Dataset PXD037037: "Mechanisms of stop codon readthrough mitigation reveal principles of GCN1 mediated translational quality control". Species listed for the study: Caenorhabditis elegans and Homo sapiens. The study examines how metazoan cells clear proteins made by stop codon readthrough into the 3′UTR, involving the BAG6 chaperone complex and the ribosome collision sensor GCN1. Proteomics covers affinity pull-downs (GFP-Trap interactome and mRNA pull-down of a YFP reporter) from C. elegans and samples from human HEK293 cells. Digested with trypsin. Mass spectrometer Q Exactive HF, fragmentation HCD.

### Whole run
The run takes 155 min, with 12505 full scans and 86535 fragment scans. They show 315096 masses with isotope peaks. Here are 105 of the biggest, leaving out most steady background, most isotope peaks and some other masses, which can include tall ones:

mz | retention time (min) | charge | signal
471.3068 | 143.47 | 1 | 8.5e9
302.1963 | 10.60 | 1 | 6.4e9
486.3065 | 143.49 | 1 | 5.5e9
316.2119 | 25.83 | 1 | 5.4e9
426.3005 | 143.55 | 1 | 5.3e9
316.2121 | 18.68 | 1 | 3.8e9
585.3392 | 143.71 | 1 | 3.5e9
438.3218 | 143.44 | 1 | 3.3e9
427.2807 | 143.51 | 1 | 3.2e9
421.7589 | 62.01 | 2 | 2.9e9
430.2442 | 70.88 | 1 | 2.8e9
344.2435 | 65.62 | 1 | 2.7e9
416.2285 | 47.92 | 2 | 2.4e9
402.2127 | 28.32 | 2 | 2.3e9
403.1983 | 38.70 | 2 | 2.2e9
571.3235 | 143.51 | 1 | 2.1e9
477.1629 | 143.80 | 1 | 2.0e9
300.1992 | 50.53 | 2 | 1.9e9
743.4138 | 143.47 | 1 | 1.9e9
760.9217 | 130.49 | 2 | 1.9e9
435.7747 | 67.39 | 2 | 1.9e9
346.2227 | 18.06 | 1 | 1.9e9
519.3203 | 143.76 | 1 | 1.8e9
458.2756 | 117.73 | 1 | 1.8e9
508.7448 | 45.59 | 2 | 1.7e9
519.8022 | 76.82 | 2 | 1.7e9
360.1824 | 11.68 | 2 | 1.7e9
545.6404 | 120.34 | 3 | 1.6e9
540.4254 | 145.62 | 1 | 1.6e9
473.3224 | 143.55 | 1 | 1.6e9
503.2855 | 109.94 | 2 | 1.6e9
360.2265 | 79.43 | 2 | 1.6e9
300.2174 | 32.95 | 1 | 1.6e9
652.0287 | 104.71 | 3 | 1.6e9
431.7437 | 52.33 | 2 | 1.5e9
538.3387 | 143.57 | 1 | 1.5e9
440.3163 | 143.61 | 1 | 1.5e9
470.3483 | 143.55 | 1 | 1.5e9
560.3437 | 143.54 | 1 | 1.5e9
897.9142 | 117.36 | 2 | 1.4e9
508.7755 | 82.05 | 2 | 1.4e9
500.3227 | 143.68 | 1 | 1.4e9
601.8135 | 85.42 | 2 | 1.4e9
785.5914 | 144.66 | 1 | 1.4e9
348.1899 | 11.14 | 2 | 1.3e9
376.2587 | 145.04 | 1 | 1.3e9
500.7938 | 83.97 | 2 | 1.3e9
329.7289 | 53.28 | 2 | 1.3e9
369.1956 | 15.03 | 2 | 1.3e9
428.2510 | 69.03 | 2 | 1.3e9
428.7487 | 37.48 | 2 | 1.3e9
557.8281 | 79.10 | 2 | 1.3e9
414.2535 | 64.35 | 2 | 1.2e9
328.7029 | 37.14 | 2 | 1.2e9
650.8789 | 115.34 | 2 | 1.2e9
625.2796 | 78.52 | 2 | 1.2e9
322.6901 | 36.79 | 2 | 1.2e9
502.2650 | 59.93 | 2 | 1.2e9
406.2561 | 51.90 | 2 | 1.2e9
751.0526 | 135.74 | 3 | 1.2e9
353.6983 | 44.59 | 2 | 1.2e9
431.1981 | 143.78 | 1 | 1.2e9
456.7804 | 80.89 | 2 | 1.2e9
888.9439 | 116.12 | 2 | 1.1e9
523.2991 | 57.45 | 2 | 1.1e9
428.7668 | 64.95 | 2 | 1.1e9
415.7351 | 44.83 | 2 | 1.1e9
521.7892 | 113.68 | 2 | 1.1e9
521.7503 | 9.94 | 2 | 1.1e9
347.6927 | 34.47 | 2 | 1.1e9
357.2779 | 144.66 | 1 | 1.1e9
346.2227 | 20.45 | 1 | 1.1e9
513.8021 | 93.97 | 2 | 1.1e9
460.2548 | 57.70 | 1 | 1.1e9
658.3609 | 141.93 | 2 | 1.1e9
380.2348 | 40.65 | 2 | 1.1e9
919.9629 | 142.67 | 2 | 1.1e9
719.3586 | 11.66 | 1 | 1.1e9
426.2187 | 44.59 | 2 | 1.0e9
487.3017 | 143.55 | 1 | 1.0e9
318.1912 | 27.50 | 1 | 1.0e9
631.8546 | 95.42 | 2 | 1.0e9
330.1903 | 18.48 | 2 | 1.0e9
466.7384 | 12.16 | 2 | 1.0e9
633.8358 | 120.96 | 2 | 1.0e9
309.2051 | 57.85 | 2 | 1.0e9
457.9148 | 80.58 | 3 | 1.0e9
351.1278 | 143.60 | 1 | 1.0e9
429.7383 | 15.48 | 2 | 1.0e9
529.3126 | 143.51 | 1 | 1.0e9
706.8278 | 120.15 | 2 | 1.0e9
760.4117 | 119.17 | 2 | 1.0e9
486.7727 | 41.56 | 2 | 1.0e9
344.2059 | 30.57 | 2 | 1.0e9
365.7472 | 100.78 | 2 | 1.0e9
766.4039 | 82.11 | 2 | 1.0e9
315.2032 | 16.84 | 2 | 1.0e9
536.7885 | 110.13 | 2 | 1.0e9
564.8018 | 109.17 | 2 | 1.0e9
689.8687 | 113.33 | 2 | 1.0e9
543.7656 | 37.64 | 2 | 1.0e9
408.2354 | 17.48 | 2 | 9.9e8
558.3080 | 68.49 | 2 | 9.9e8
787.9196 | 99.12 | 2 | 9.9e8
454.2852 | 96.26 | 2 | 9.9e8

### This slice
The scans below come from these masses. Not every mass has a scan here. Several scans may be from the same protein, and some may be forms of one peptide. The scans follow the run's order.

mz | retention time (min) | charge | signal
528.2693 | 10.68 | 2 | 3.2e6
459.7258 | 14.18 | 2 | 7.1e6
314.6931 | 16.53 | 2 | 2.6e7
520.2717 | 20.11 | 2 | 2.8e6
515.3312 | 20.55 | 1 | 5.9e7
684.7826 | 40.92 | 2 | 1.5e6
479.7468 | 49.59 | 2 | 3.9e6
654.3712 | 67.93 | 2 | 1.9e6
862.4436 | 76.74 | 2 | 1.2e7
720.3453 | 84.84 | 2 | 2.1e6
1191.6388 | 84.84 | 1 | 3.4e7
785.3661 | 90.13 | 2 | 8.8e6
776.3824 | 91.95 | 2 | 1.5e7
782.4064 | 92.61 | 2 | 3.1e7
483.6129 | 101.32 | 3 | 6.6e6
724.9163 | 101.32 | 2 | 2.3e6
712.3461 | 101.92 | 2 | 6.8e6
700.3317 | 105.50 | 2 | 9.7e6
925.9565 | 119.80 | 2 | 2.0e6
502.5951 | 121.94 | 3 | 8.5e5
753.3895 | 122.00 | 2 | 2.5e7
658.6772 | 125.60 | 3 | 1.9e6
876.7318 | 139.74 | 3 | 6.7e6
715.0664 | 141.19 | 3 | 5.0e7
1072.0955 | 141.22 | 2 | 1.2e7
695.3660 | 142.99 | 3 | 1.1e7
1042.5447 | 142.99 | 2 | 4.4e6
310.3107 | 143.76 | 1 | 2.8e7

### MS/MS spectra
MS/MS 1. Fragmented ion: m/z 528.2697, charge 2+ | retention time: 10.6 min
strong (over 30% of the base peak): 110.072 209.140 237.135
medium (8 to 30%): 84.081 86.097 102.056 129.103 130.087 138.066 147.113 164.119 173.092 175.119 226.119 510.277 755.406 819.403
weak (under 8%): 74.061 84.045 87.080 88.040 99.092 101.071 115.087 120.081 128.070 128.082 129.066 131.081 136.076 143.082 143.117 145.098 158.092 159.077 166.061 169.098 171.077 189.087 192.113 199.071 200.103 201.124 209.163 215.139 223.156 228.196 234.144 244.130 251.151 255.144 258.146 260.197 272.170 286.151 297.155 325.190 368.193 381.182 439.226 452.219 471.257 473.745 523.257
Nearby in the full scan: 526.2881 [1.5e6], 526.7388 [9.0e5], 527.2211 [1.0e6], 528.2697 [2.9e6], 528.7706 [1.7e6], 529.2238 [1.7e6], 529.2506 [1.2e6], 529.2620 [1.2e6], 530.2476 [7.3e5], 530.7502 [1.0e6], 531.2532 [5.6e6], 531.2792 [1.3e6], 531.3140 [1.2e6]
First choice: HVPQAAASM(ox)K 99%
Protein: D-3-phosphoglycerate dehydrogenase (phdh-1, O17626)
Peak annotations: imm. Q-NH3 at 84.05, imm. K-NH3 at 84.08, imm. Q at 101.07, imm. H at 110.07, internal AA-CO at 115.09, y1-H2O at 129.10, y1-NH3 at 130.09, internal AS-CO at 131.08, internal AA at 143.08, y1 at 147.11, internal AS at 159.08, internal QA at 200.10, a2 at 209.14, internal PQ at 226.12, b2 at 237.14, internal PQA at 297.16, internal VPQ at 325.19, internal PQAA at 368.19, y3 at 381.18, y4 at 452.22, y5 at 523.26, y8-CH4SO at 755.41, y8 at 819.40

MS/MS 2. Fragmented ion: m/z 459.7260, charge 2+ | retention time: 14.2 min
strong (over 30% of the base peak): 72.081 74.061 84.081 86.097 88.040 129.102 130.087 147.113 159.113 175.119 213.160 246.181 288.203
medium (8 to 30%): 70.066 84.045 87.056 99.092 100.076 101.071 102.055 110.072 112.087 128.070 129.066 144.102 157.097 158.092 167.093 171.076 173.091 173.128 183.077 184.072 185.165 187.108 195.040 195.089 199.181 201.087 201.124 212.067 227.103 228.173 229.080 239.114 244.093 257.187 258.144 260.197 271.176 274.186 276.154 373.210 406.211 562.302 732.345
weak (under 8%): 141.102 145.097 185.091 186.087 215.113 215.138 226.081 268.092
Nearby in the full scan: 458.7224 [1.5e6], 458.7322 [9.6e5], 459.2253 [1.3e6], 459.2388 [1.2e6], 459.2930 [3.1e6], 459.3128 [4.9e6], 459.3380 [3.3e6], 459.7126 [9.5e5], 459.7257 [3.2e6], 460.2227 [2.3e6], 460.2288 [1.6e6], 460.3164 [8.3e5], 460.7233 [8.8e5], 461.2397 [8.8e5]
First choice: SVEETPEK 95%
Protein: KH domain-containing protein akap-1 (akap-1, Q09285)
Peak annotations: imm. P at 70.07, imm. V at 72.08, imm. T at 74.06, imm. E-H2O at 84.05, imm. K-NH3 at 84.08, imm. E at 102.06, y1-H2O at 129.10, y1-NH3 at 130.09, y1 at 147.11, a2 at 159.11, b2 at 187.11, y2-H2O at 258.14, y2 at 276.15, y3 at 373.21, y6 at 732.35

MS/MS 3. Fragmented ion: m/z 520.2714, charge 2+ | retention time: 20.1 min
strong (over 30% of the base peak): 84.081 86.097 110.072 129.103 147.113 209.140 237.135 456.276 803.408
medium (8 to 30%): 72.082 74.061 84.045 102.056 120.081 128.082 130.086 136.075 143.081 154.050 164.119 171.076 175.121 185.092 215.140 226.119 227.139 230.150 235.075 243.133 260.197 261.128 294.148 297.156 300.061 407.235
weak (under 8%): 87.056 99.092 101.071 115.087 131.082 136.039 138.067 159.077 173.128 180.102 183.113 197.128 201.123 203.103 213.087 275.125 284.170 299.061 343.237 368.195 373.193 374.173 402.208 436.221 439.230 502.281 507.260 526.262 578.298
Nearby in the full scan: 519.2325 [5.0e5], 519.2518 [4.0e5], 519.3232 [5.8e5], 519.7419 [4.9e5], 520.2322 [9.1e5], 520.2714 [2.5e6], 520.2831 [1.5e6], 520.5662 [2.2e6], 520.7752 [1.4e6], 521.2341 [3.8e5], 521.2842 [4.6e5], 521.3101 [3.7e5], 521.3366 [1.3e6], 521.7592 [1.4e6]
Relative to scan 1, this peptide measures about 16.00 Da lighter. The peaks in common include that scan's b2 and y1. Moved by the same mass: that scan's y4 to 436.22, y5 to 507.26, y8 to 803.41.
First choice: HVPQAAASMK 99%
Protein: D-3-phosphoglycerate dehydrogenase (phdh-1, O17626)
Peak annotations: imm. V at 72.08, imm. Q-NH3 at 84.05, imm. K-NH3 at 84.08, imm. Q at 101.07, imm. H at 110.07, internal AA-CO at 115.09, y1-H2O at 129.10, y1-NH3 at 130.09, internal AS-CO at 131.08, internal AA at 143.08, y1 at 147.11, internal AS at 159.08, internal VP at 197.13, a2 at 209.14, internal PQ at 226.12, b2 at 237.14, y2-NH3 at 261.13, b6-NH3++ at 294.15, internal PQA at 297.16, internal PQAA at 368.20, y8++ at 402.21, y4 at 436.22, internal PQAAA at 439.23, y5 at 507.26, internal PQAAAS at 526.26, y6 at 578.30, y8 at 803.41

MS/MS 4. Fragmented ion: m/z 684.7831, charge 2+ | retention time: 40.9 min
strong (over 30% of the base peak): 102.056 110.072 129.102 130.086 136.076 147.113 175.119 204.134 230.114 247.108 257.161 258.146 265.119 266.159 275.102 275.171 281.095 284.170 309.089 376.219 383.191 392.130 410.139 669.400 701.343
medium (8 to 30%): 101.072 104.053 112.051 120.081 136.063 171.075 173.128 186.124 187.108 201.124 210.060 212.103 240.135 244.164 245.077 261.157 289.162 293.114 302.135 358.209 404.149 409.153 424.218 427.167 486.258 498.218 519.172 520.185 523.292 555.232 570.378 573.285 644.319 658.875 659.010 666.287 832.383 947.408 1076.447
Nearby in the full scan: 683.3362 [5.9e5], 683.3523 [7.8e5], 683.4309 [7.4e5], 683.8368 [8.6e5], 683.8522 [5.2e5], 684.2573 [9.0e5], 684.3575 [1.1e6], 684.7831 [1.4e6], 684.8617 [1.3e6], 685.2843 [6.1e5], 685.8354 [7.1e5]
First choice: EYEDMGASAMHK 99%
Protein: Actin (arp-1, Q9NA98)
Peak annotations: a1 at 102.06, imm. M at 104.05, imm. H at 110.07, y1-H2O at 129.10, y1-NH3 at 130.09, imm. Y at 136.08, y1 at 147.11, internal ASA-H2O at 212.10, internal ASA at 230.11, a2 at 265.12, y2-H2O at 266.16, b2-H2O at 275.10, y2 at 284.17, b2 at 293.11, b3-H2O at 404.15, b4-H2O at 519.17, y5 at 573.29, y6 at 644.32, y7 at 701.34, y8 at 832.38, y9 at 947.41, y10 at 1076.45

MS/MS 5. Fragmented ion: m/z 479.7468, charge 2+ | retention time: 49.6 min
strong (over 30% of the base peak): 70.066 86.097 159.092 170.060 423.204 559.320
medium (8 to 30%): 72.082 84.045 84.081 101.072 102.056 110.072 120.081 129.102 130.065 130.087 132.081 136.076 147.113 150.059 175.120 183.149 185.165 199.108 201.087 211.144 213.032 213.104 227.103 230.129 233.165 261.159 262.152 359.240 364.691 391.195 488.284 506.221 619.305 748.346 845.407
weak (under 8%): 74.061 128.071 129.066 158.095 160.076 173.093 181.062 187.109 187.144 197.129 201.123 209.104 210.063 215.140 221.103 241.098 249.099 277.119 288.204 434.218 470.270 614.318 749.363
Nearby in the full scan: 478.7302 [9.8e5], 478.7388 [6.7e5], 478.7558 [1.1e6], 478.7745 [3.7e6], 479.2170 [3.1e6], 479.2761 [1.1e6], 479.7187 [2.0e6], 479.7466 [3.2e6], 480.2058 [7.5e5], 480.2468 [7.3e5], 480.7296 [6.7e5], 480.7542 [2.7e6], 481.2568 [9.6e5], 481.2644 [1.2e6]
First choice: IPEIDESR 99%
Protein: Mitochondrial-processing peptidase subunit alpha (mppa-1, Q95XN2)
Peak annotations: imm. P at 70.07, imm. E-H2O at 84.05, imm. L/I at 86.10, imm. E at 102.06, y1-NH3 at 158.10, y1 at 175.12, a2 at 183.15, b2 at 211.14, y2 at 262.15, y3 at 391.20, y7++ at 423.20, y4 at 506.22, y5 at 619.31, y6 at 748.35, y7 at 845.41

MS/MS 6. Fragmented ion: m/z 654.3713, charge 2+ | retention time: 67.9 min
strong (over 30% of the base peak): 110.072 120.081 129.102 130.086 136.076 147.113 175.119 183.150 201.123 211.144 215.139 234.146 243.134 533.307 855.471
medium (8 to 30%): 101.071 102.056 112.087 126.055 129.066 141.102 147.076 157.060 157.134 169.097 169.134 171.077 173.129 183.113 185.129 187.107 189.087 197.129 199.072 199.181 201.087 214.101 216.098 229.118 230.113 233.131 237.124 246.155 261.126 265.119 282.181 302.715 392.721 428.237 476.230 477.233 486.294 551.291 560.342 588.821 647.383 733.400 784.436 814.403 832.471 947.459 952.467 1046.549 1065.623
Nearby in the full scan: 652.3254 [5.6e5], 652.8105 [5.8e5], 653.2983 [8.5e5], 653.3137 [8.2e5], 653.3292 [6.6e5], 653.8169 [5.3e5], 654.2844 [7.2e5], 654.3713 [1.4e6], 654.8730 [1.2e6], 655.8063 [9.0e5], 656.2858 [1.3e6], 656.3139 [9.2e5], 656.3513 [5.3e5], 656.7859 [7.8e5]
First choice: LEPLAHSINVSK 99%
Protein: Very long-chain fatty acid transport protein (acs-22, Q18916)
Peak annotations: imm. E at 102.06, imm. H at 110.07, y1-H2O at 129.10, y1-NH3 at 130.09, y1 at 147.11, a2 at 215.14, y2 at 234.15, b2 at 243.13, internal PLA at 282.18, y7++ at 392.72, y8++ at 428.24, y10++ at 533.31, y5 at 560.34, y11-H2O++ at 588.82, y6 at 647.38, y7 at 784.44, y8 at 855.47, y10 at 1065.62

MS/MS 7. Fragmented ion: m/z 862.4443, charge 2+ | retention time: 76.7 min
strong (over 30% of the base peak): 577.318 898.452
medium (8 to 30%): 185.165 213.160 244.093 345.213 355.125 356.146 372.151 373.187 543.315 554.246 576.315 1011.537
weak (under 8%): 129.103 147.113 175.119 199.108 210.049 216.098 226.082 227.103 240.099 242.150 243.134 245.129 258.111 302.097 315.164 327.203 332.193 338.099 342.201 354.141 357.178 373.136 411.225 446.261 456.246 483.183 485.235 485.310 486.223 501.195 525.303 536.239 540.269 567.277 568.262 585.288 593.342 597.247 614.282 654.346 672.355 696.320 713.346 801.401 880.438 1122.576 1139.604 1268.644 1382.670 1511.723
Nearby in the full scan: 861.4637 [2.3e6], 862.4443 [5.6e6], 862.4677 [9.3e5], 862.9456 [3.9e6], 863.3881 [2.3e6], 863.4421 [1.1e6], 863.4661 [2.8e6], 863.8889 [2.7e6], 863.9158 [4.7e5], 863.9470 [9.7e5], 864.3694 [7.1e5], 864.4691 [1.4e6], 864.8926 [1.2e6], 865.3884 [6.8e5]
First choice: VLENEQIPEEPTPTK 99%
Protein: KH domain-containing protein akap-1 (akap-1, Q09285)
Peak annotations: y1-H2O at 129.10, y1 at 147.11, a2 at 185.17, internal PT at 199.11, b2 at 213.16, internal EN-CO at 216.10, internal EN-H2O at 226.08, internal PE at 227.10, internal EQ-H2O at 240.10, internal QI at 242.15, internal LE at 243.13, internal EN at 244.09, internal EQ at 258.11, y3-H2O at 327.20, b3 at 342.20, y3 at 345.21, internal NEQ-H2O at 354.14, internal ENE-H2O at 355.13, internal PEE at 356.15, internal LEN at 357.18, internal NEQ at 372.15, internal ENE at 373.14, y4 at 446.26, b4 at 456.25, internal NEQI at 485.24, internal LENE at 486.22, internal ENEQ at 501.20, y5-H2O at 525.30, y5 at 543.32, internal PEEPT at 554.25, b5-H2O at 567.28, b5-NH3 at 568.26, b5 at 585.29, y6-H2O at 654.35, y6 at 672.36, b6-NH3 at 696.32, b6 at 713.35, y7 at 801.40, y8-H2O at 880.44, y8 at 898.45, y9 at 1011.54, y10-NH3 at 1122.58, y10 at 1139.60, y11 at 1268.64, y12 at 1382.67, y13 at 1511.72

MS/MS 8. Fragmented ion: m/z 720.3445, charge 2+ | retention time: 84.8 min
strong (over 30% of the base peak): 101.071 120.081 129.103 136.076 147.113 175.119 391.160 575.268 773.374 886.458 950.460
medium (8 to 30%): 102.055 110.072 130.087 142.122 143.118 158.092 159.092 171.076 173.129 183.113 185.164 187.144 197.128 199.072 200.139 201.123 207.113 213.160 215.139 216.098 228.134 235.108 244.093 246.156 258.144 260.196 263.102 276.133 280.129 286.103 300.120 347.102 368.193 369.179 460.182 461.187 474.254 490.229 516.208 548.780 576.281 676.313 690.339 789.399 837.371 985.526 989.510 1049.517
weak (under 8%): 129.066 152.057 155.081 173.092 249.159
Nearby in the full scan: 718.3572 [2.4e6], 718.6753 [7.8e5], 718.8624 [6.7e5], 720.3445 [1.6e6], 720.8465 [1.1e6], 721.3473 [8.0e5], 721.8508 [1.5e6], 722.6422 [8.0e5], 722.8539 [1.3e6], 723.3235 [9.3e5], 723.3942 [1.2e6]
First choice: FDQVLM(ox)NC(cam)GLAR 99%
Protein: KH domain-containing protein akap-1 (akap-1, Q09285)
Peak annotations: imm. Q at 101.07, imm. F at 120.08, y1-NH3 at 158.09, y1 at 175.12, a2 at 235.11, y2 at 246.16, b2 at 263.10, b3 at 391.16, b4 at 490.23, y6 at 690.34, y7-CH4SO at 773.37, y7 at 837.37, y8-CH4SO at 886.46, y8 at 950.46, y9-CH4SO at 985.53, y9 at 1049.52

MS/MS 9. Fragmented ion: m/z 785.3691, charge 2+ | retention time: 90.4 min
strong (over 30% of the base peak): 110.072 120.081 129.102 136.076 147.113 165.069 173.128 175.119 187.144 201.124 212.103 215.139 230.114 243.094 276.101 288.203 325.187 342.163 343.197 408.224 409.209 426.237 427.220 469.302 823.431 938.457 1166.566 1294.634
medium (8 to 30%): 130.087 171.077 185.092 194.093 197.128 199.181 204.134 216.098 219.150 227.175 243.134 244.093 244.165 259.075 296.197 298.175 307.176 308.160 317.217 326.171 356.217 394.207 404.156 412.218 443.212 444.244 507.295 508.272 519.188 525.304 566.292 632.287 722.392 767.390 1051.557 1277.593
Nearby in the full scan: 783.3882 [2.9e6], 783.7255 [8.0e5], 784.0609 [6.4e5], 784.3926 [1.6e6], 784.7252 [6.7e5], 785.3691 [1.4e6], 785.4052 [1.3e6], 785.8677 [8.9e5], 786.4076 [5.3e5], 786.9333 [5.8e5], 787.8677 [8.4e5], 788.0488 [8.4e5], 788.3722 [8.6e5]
First choice: M(ox)QQDIDTGVYDRI 99%
Protein: Very long-chain fatty acid transport protein (acs-22, Q18916)
Peak annotations: imm. Y at 136.08, b2-CH4SO at 212.10, b2-NH3 at 259.08, b2 at 276.10, y2 at 288.20, b3 at 404.16, y7++ at 412.22, b4 at 519.19, y4 at 566.29, y7 at 823.43, y8 at 938.46, y10 at 1166.57, y11-NH3 at 1277.59, y11 at 1294.63

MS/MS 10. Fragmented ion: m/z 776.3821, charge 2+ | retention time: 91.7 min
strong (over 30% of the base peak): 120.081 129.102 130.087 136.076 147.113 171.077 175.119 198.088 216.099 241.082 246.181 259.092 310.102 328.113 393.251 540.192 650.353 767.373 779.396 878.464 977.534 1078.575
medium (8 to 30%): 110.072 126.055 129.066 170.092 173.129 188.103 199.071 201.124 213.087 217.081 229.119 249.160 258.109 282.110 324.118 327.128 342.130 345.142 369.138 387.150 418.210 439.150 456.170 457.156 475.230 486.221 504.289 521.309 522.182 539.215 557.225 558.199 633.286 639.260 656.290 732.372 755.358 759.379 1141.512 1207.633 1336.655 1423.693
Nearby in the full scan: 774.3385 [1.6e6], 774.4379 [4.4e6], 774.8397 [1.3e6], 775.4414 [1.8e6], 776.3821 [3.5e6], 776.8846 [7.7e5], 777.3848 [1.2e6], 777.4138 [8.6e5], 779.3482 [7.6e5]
First choice: QSEETVVEEQFVK 99%
Protein: KH domain-containing protein akap-1 (akap-1, Q09285)
Peak annotations: imm. F at 120.08, y1-H2O at 129.10, y1-NH3 at 130.09, y1 at 147.11, internal TV-CO at 173.13, a2 at 188.10, b2-H2O at 198.09, b2-NH3 at 199.07, internal TV at 201.12, b2 at 216.10, internal SE at 217.08, internal VE at 229.12, internal EE-H2O at 241.08, y2 at 246.18, internal EQ at 258.11, internal EE at 259.09, b3-H2O at 327.13, b3-NH3 at 328.11, b3 at 345.14, internal EEQ at 387.15, y3 at 393.25, b4-H2O at 456.17, b4-NH3 at 457.16, internal VEEQ at 486.22, y4 at 521.31, b5-H2O at 557.23, y5 at 650.35, b6-H2O at 656.29, b7-H2O at 755.36, p-H2O++ at 767.37, y6 at 779.40, y7 at 878.46, y8 at 977.53, y9 at 1078.58, b10-H2O at 1141.51, y10 at 1207.63, y11 at 1336.66, y12 at 1423.69

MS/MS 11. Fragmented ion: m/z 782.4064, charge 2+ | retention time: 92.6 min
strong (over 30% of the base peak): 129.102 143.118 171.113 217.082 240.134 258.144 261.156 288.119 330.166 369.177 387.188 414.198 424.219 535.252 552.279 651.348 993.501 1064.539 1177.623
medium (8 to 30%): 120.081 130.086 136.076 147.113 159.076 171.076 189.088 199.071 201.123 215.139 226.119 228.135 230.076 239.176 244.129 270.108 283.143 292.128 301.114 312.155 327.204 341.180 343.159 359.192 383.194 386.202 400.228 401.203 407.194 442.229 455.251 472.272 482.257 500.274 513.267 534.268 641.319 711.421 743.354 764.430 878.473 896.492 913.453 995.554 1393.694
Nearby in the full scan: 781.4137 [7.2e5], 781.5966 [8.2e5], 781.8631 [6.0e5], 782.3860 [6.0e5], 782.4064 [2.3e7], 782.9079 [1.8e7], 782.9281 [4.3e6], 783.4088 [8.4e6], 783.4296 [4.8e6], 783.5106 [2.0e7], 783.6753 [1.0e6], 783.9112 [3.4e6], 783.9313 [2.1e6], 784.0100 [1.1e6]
First choice: VASEIADNIVQYNK 99%
Protein: D-3-phosphoglycerate dehydrogenase (phdh-1, O17626)
Peak annotations: y1-H2O at 129.10, y1-NH3 at 130.09, imm. Y at 136.08, a2 at 143.12, y1 at 147.11, internal AS at 159.08, b2 at 171.11, internal SE-CO at 189.09, internal SE-H2O at 199.07, internal SE at 217.08, internal NI at 228.14, internal DN at 230.08, b3-H2O at 240.13, y2-NH3 at 244.13, b3 at 258.14, y2 at 261.16, internal ASE-H2O at 270.11, internal ASE at 288.12, internal QY at 292.13, internal ADN at 301.11, internal SEI-H2O at 312.16, internal NIV at 327.20, internal SEI at 330.17, internal DNI at 343.16, a4 at 359.19, b4-H2O at 369.18, b4 at 387.19, internal ASEI at 401.20, y3-NH3 at 407.19, internal IADN at 414.20, y3 at 424.22, internal DNIV at 442.23, b5-H2O at 482.26, b5 at 500.27, y4-H2O at 534.27, y4-NH3 at 535.25, y4 at 552.28, y5 at 651.35, y6 at 764.43, y7 at 878.47, y8 at 993.50, y9 at 1064.54, y10 at 1177.62, y12 at 1393.69

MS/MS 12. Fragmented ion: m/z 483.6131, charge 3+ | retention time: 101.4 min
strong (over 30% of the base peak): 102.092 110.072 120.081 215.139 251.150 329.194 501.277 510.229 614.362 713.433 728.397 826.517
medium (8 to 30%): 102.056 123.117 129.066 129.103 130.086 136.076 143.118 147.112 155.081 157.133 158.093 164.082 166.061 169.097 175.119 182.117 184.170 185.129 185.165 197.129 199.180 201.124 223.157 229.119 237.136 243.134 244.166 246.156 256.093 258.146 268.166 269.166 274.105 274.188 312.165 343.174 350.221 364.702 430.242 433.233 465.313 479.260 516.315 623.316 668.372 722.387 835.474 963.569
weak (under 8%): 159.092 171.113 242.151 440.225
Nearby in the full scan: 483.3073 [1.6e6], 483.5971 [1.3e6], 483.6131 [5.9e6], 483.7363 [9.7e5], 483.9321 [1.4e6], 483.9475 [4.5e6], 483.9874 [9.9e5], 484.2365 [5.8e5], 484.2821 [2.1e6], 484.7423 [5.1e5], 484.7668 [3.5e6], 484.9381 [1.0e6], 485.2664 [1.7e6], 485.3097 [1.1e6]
First choice: LN(deam)GTVHLVIATPGR 99%
Protein: ATP-dependent RNA helicase cgh-1 (cgh-1, Q95YF3)
Peak annotations: imm. H at 110.07, internal PG at 155.08, internal IA-CO at 157.13, y1-NH3 at 158.09, y1 at 175.12, internal IA at 185.13, a2 at 201.12, internal HL-CO at 223.16, b2 at 229.12, internal VH at 237.14, internal HL at 251.15, internal N(deam)GT-H2O at 256.09, a3 at 258.15, internal N(deam)GT at 274.11, b6++ at 312.17, y3 at 329.19, internal VHL at 350.22, y4 at 430.24, y5 at 501.28, y6 at 614.36, b6 at 623.32, y13++ at 668.37, y7 at 713.43, y8 at 826.52, b8 at 835.47, y9 at 963.57

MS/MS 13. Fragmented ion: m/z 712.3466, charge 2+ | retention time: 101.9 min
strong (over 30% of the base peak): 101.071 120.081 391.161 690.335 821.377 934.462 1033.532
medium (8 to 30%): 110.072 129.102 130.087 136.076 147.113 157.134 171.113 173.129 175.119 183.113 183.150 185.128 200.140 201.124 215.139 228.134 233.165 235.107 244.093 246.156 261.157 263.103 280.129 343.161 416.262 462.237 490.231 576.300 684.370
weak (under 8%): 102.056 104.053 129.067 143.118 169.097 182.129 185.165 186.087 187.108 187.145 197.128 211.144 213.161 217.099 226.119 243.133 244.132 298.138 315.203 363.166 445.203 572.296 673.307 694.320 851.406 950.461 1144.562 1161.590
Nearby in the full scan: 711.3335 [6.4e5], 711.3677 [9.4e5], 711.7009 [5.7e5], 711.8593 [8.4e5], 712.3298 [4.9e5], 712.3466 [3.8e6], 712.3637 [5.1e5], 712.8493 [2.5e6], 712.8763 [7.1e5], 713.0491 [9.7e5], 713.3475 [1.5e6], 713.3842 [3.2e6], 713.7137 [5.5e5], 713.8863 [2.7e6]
Compared with scan 8, the neutral mass is about 16.00 Da lighter. Shared peaks include that scan's b2, b3, b4, y1, y2 and y6. Moved by the same mass: that scan's y7 to 821.38, y8 to 934.46, y9 to 1033.53.
First choice: FDQVLMNC(cam)GLAR 99%
Protein: KH domain-containing protein akap-1 (akap-1, Q09285)
Peak annotations: imm. Q at 101.07, imm. M at 104.05, imm. F at 120.08, internal GL-CO at 143.12, internal LA-CO at 157.13, internal GL at 171.11, y1 at 175.12, internal LA at 185.13, internal VL-CO at 185.17, internal QV-CO at 200.14, internal VL at 213.16, internal QV at 228.13, a2 at 235.11, internal DQ at 244.09, y2 at 246.16, b2 at 263.10, internal DQV at 343.16, a3 at 363.17, b3 at 391.16, y4 at 416.26, a4 at 462.24, b4 at 490.23, y6-NH3 at 673.31, y6 at 690.34, y7 at 821.38, y8 at 934.46, y9 at 1033.53, y10-NH3 at 1144.56, y10 at 1161.59

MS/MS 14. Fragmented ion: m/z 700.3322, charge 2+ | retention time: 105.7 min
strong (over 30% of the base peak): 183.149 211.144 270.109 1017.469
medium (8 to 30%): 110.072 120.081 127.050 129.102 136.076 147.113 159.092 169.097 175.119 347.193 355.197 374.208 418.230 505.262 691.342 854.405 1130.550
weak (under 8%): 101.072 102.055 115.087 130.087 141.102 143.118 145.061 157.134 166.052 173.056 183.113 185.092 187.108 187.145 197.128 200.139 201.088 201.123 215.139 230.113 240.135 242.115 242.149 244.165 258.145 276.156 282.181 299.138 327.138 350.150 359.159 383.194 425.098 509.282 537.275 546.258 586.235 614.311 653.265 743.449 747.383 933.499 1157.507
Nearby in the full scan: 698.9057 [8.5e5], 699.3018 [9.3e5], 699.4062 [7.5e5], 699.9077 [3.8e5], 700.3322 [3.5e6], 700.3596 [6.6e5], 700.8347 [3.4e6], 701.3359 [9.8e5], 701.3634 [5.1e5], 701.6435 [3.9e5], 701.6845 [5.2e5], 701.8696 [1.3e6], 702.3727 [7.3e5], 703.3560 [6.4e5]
First choice: GDPIYYWSAAEK 99%
Protein: Very long-chain fatty acid transport protein (acs-22, Q18916)
Peak annotations: imm. E at 102.06, y1-H2O at 129.10, y1-NH3 at 130.09, imm. Y at 136.08, a2 at 145.06, y1 at 147.11, imm. W at 159.09, b2 at 173.06, internal PI-CO at 183.15, internal AE at 201.09, internal PI at 211.14, internal SAA at 230.11, a3 at 242.12, y2-H2O at 258.15, b3 at 270.11, y2 at 276.16, y3 at 347.19, internal YW at 350.15, a4 at 355.20, internal SAAE at 359.16, internal PIY at 374.21, b4 at 383.19, y4 at 418.23, y5 at 505.26, internal PIYY at 537.28, b5 at 546.26, y10++ at 614.31, y6 at 691.34, y7 at 854.41, y8 at 1017.47, y9 at 1130.55

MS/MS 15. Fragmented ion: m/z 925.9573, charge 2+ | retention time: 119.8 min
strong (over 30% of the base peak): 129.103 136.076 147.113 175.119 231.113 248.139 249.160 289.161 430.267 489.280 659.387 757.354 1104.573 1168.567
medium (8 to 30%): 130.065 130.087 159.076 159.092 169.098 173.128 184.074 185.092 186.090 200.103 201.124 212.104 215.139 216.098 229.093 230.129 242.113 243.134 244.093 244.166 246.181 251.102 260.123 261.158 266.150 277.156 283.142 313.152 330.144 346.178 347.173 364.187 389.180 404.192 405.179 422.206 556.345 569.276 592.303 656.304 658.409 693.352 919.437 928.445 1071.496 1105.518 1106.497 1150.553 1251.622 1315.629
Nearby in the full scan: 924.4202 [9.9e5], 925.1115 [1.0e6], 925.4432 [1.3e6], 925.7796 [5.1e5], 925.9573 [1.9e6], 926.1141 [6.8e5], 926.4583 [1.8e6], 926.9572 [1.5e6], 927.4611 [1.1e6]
First choice: LYSATFPNTVTSFM(ox)QK 99%
Protein: ATP-dependent RNA helicase cgh-1 (cgh-1, Q95YF3)
Peak annotations: y1-H2O at 129.10, y1-NH3 at 130.09, imm. Y at 136.08, y1 at 147.11, internal SAT-H2O at 242.11, a2 at 249.16, internal SAT at 260.12, b2 at 277.16, internal PNT at 313.15, b3-H2O at 346.18, b3 at 364.19, y3-NH3 at 405.18, y3 at 422.21, y4 at 569.28, y5 at 656.30, y6-CH4SO at 693.35, y6 at 757.35, y10-CH4SO at 1104.57, y10-H2O at 1150.55, y10 at 1168.57, y11 at 1315.63

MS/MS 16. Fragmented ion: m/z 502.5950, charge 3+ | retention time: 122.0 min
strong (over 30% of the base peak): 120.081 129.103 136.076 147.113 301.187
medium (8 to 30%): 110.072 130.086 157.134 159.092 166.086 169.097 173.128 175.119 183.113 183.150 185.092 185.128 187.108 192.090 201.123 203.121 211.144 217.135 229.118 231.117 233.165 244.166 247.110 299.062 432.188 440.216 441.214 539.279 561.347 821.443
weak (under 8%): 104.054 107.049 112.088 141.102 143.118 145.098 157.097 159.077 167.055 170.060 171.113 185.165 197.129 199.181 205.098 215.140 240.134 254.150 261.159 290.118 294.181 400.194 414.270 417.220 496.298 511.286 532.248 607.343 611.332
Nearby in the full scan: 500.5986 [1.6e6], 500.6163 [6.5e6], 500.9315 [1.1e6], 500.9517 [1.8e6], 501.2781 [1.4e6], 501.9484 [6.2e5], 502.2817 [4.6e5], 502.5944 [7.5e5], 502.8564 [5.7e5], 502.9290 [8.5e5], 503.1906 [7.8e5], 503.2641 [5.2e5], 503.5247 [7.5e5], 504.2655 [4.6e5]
First choice: VM(ox)AGGLDGDIFIGPK 99%
Protein: Actin (arp-1, Q9NA98)
Peak annotations: imm. M at 104.05, imm. F at 120.08, y1-H2O at 129.10, y1-NH3 at 130.09, y1 at 147.11, b2-CH4SO at 183.11, y2 at 244.17, b2 at 247.11, b3-CH4SO at 254.15, y3 at 301.19, y4 at 414.27, b5 at 432.19

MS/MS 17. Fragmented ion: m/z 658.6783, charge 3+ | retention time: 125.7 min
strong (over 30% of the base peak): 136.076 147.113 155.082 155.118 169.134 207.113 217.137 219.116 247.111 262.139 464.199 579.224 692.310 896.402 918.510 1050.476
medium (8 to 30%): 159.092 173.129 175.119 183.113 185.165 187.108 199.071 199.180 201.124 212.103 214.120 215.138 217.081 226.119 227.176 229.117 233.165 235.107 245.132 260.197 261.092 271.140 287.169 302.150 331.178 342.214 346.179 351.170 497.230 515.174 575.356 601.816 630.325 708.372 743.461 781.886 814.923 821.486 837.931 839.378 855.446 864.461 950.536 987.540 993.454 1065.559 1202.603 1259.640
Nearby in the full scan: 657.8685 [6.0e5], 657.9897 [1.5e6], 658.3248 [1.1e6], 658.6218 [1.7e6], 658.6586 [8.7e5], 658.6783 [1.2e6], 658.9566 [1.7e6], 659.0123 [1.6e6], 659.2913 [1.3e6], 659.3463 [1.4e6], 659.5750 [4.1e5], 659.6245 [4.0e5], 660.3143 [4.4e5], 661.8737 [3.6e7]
First choice: M(ox)VVGGVGVGHDEFVSIISR 99%
Protein: Mitochondrial-processing peptidase subunit alpha (mppa-1, Q95XN2)
Peak annotations: y1 at 175.12, b2-CH4SO at 183.11, internal VGG at 214.12, a2 at 219.12, b2 at 247.11, internal GGVG at 271.14, b3 at 346.18, y5 at 575.36, y10++ at 601.82, y11++ at 630.33, y13++ at 708.37, y16++ at 814.92, y7 at 821.49, y17-H2O++ at 855.45, y17++ at 864.46, y8 at 950.54, y9 at 1065.56, y10 at 1202.60, y11 at 1259.64
Probable co-eluting peptide: LMESDNSFGPGFLDSDDK, charge 3, m/z 658.62; its peaks: y1 at 147.11, b2 at 245.13, y2 at 262.14, y4 at 464.20, y5 at 579.22, y6 at 692.31, y7 at 839.38, y8 at 896.40, y9 at 993.45, y10 at 1050.48

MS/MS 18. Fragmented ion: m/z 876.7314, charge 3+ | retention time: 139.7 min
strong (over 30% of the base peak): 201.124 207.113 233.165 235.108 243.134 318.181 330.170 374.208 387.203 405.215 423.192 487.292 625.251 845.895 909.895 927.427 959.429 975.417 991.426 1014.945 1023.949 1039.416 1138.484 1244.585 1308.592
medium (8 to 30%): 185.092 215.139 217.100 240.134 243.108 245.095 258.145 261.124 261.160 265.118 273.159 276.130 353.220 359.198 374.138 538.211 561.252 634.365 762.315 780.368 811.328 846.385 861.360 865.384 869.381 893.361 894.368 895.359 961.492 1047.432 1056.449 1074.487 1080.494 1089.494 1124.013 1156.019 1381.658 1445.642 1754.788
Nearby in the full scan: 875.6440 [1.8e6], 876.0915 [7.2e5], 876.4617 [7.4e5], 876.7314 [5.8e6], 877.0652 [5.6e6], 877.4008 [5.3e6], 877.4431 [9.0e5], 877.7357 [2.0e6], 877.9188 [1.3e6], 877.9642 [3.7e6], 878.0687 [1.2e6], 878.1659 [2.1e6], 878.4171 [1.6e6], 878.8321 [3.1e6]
First choice: GLFSIEYPM(ox)EHGIVNNWSDM(ox)EK 99%
Protein: Actin (arp-1, Q9NA98)
Peak annotations: y2-H2O at 258.15, b3 at 318.18, internal PM(ox)E at 374.14, b4-H2O at 387.20, b4 at 405.22, y3 at 423.19, y5-CH4SO at 561.25, y5 at 625.25, y6 at 811.33, y14++ at 861.36, y15++ at 909.90, y16-CH4SO++ at 959.43, y8-CH4SO at 975.42, y16++ at 991.43, y8 at 1039.42, y17-NH3++ at 1047.43, y9-CH4SO at 1074.49, y9 at 1138.48, y11-CH4SO at 1244.59, y11 at 1308.59, y12-CH4SO at 1381.66, y12 at 1445.64, y15-CH4SO at 1754.79

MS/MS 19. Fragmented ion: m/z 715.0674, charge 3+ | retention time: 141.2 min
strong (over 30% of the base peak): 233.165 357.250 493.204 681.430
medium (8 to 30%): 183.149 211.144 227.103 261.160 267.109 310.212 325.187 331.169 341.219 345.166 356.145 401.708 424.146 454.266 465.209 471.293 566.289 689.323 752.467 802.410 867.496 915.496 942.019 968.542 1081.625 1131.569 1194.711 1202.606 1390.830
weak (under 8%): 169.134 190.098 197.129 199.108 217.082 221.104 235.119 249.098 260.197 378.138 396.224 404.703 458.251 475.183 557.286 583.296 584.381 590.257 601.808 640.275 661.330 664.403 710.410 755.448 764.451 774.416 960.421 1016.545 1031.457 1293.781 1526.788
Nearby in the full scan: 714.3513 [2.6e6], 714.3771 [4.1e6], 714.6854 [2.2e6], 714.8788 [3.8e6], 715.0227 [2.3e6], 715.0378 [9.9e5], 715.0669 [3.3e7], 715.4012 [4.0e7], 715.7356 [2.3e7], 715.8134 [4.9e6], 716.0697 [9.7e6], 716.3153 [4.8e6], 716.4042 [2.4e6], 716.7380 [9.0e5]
First choice: IFPEEHPVLLTDAPLNPLK 99%
Protein: Actin (arp-1, Q9NA98)
Peak annotations: internal PV-CO at 169.13, internal PL-CO at 183.15, internal PV at 197.13, internal PE-CO at 199.11, internal PL at 211.14, internal TD at 217.08, internal PE at 227.10, a2 at 233.17, internal HP at 235.12, internal EH-H2O at 249.10, y2 at 260.20, b2 at 261.16, internal EH at 267.11, internal PVL at 310.21, internal PLN at 325.19, y6++ at 341.22, internal PEE at 356.15, y3 at 357.25, internal APLN at 396.22, y4-NH3 at 454.27, y4 at 471.29, internal PEEH at 493.20, y5 at 584.38, internal PEEHP at 590.26, y6-NH3 at 664.40, y6 at 681.43, internal PEEHPV at 689.32, y7 at 752.47, y14-H2O++ at 755.45, y14++ at 764.45, y8 at 867.50, y17++ at 942.02, y9 at 968.54, y10 at 1081.63, y11 at 1194.71, y12 at 1293.78, y13 at 1390.83

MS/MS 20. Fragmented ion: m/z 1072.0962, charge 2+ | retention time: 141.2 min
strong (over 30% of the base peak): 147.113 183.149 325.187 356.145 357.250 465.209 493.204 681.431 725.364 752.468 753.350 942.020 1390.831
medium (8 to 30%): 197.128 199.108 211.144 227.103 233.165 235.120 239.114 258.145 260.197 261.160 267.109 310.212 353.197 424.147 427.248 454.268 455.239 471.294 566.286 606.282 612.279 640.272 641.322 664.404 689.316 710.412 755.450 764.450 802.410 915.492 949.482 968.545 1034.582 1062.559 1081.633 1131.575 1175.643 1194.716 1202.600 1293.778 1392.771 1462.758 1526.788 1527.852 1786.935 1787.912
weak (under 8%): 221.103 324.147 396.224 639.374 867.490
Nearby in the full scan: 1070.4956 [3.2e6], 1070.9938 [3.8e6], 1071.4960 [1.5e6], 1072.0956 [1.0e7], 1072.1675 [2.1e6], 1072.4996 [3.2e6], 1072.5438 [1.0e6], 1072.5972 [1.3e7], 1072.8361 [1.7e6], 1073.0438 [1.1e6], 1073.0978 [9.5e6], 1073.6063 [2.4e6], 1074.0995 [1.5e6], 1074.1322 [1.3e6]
The same neutral mass as scan 19, at another charge and at about the same time. The peaks in common include that scan's y8, y9, y10, y11, y12, y13, y14++ and y17++.
First choice: IFPEEHPVLLTDAPLNPLK 99%
Protein: Actin (arp-1, Q9NA98)
Peak annotations: y1 at 147.11, internal PL-CO at 183.15, internal PV at 197.13, internal PE-CO at 199.11, internal PL at 211.14, internal PE at 227.10, a2 at 233.17, internal HP at 235.12, internal EH-CO at 239.11, y2 at 260.20, b2 at 261.16, internal EH at 267.11, internal PVL at 310.21, internal PLN at 325.19, internal PEE at 356.15, y3 at 357.25, internal APLN at 396.22, y4-NH3 at 454.27, y4 at 471.29, internal PEEH at 493.20, internal PVLLTD at 639.37, y6-NH3 at 664.40, y6 at 681.43, a6 at 725.36, y7 at 752.47, b6 at 753.35, y14-H2O++ at 755.45, y14++ at 764.45, y8 at 867.49, y17++ at 942.02, b8 at 949.48, y9 at 968.55, b9 at 1062.56, y10 at 1081.63, b10 at 1175.64, y11 at 1194.72, y12 at 1293.78, y13 at 1390.83, b13 at 1462.76, b16 at 1786.94

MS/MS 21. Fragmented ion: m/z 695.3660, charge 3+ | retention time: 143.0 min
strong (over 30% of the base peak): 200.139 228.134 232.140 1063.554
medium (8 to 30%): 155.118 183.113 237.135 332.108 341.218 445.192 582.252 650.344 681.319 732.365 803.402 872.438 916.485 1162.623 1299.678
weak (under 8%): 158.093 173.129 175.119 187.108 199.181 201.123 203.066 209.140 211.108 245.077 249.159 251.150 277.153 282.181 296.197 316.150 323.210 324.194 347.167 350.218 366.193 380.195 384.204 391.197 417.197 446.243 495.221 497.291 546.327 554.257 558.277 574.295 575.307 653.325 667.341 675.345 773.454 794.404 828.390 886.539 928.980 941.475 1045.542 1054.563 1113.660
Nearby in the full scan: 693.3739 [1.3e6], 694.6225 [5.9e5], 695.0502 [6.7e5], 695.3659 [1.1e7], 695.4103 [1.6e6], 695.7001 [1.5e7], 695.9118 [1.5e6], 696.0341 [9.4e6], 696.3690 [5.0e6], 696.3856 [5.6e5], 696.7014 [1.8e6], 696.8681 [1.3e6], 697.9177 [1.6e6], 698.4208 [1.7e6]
First choice: NLISDEIHVFLAGTQVDGR 99%
Protein: Very long-chain fatty acid transport protein (acs-22, Q18916)
Peak annotations: y1-NH3 at 158.09, internal IS-CO at 173.13, y1 at 175.12, internal IS-H2O at 183.11, a2 at 200.14, internal IS at 201.12, internal SD at 203.07, internal HV-CO at 209.14, b2-NH3 at 211.11, b2 at 228.13, y2 at 232.14, internal HV at 237.14, internal DE at 245.08, internal IH at 251.15, internal ISD at 316.15, b3-H2O at 323.21, b3-NH3 at 324.19, internal SDE at 332.11, b3 at 341.22, y3 at 347.17, internal IHV at 350.22, internal EIH at 380.20, internal HVF at 384.20, internal ISDE at 445.19, internal DEIH at 495.22, internal IHVF at 497.29, y5 at 574.30, y12++ at 650.34, y6 at 675.35, y7 at 732.37, y8 at 803.40, y16++ at 872.44, y9 at 916.49, y17++ at 928.98, y10-H2O at 1045.54, y10 at 1063.55, y11 at 1162.62, y12 at 1299.68

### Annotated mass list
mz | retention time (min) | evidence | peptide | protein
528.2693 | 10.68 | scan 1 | HVPQAAASM(ox)K | phdh-1
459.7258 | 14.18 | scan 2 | SVEETPEK | akap-1
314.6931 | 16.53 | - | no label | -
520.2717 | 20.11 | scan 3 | HVPQAAASMK | phdh-1
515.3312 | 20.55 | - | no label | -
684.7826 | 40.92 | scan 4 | EYEDMGASAMHK | arp-1
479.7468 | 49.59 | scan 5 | IPEIDESR | mppa-1
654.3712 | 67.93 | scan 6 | LEPLAHSINVSK | acs-22
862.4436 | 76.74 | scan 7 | VLENEQIPEEPTPTK | akap-1
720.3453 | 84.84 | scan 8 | FDQVLM(ox)NC(cam)GLAR | akap-1
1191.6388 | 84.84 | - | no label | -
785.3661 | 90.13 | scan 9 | M(ox)QQDIDTGVYDRI | acs-22
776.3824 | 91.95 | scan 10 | QSEETVVEEQFVK | akap-1
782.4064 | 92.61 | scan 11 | VASEIADNIVQYNK | phdh-1
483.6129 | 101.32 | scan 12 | LN(deam)GTVHLVIATPGR | cgh-1
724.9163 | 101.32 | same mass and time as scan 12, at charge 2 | LN(deam)GTVHLVIATPGR | cgh-1
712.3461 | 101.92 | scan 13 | FDQVLMNC(cam)GLAR | akap-1
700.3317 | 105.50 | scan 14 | GDPIYYWSAAEK | acs-22
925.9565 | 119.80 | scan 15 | LYSATFPNTVTSFM(ox)QK | cgh-1
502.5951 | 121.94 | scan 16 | VM(ox)AGGLDGDIFIGPK | arp-1
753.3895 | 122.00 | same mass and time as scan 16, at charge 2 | VM(ox)AGGLDGDIFIGPK | arp-1
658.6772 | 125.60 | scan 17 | M(ox)VVGGVGVGHDEFVSIISR | mppa-1
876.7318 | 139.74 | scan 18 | GLFSIEYPM(ox)EHGIVNNWSDM(ox)EK | arp-1
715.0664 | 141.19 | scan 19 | IFPEEHPVLLTDAPLNPLK | arp-1
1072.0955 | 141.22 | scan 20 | IFPEEHPVLLTDAPLNPLK | arp-1
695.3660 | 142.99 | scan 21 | NLISDEIHVFLAGTQVDGR | acs-22
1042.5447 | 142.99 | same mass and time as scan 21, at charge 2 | NLISDEIHVFLAGTQVDGR | acs-22
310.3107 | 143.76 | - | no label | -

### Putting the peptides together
- Scans 1, 3 and 11: 2 peptides of D-3-phosphoglycerate dehydrogenase (phdh-1, O17626). These scans cover residues 120-129 and 295-308 of its 322 residues.
- Scans 2, 7, 8, 10 and 13: 4 peptides of KH domain-containing protein akap-1 (akap-1, Q09285). These scans cover residues 289-301, 323-337, 446-453 and 818-829 of its 867 residues.
- Scans 4, 16, 18, 19 and 20: 4 peptides of Actin (arp-1, Q9NA98). These scans cover residues 46-60, 66-87, 100-118 and 360-371 of its 374 residues.
- Scans 5 and 17: 2 peptides of Mitochondrial-processing peptidase subunit alpha (mppa-1, Q95XN2). These scans cover residues 240-258 and 278-285 of its 514 residues.
- Scans 6, 9, 14 and 21: 4 peptides of Very long-chain fatty acid transport protein (acs-22, Q18916). These scans cover residues 168-179, 200-218, 623-634 and 643-655 of its 655 residues.
- Scans 12 and 15: 2 peptides of ATP-dependent RNA helicase cgh-1 (cgh-1, Q95YF3). These scans cover residues 158-171 and 221-236 of its 430 residues.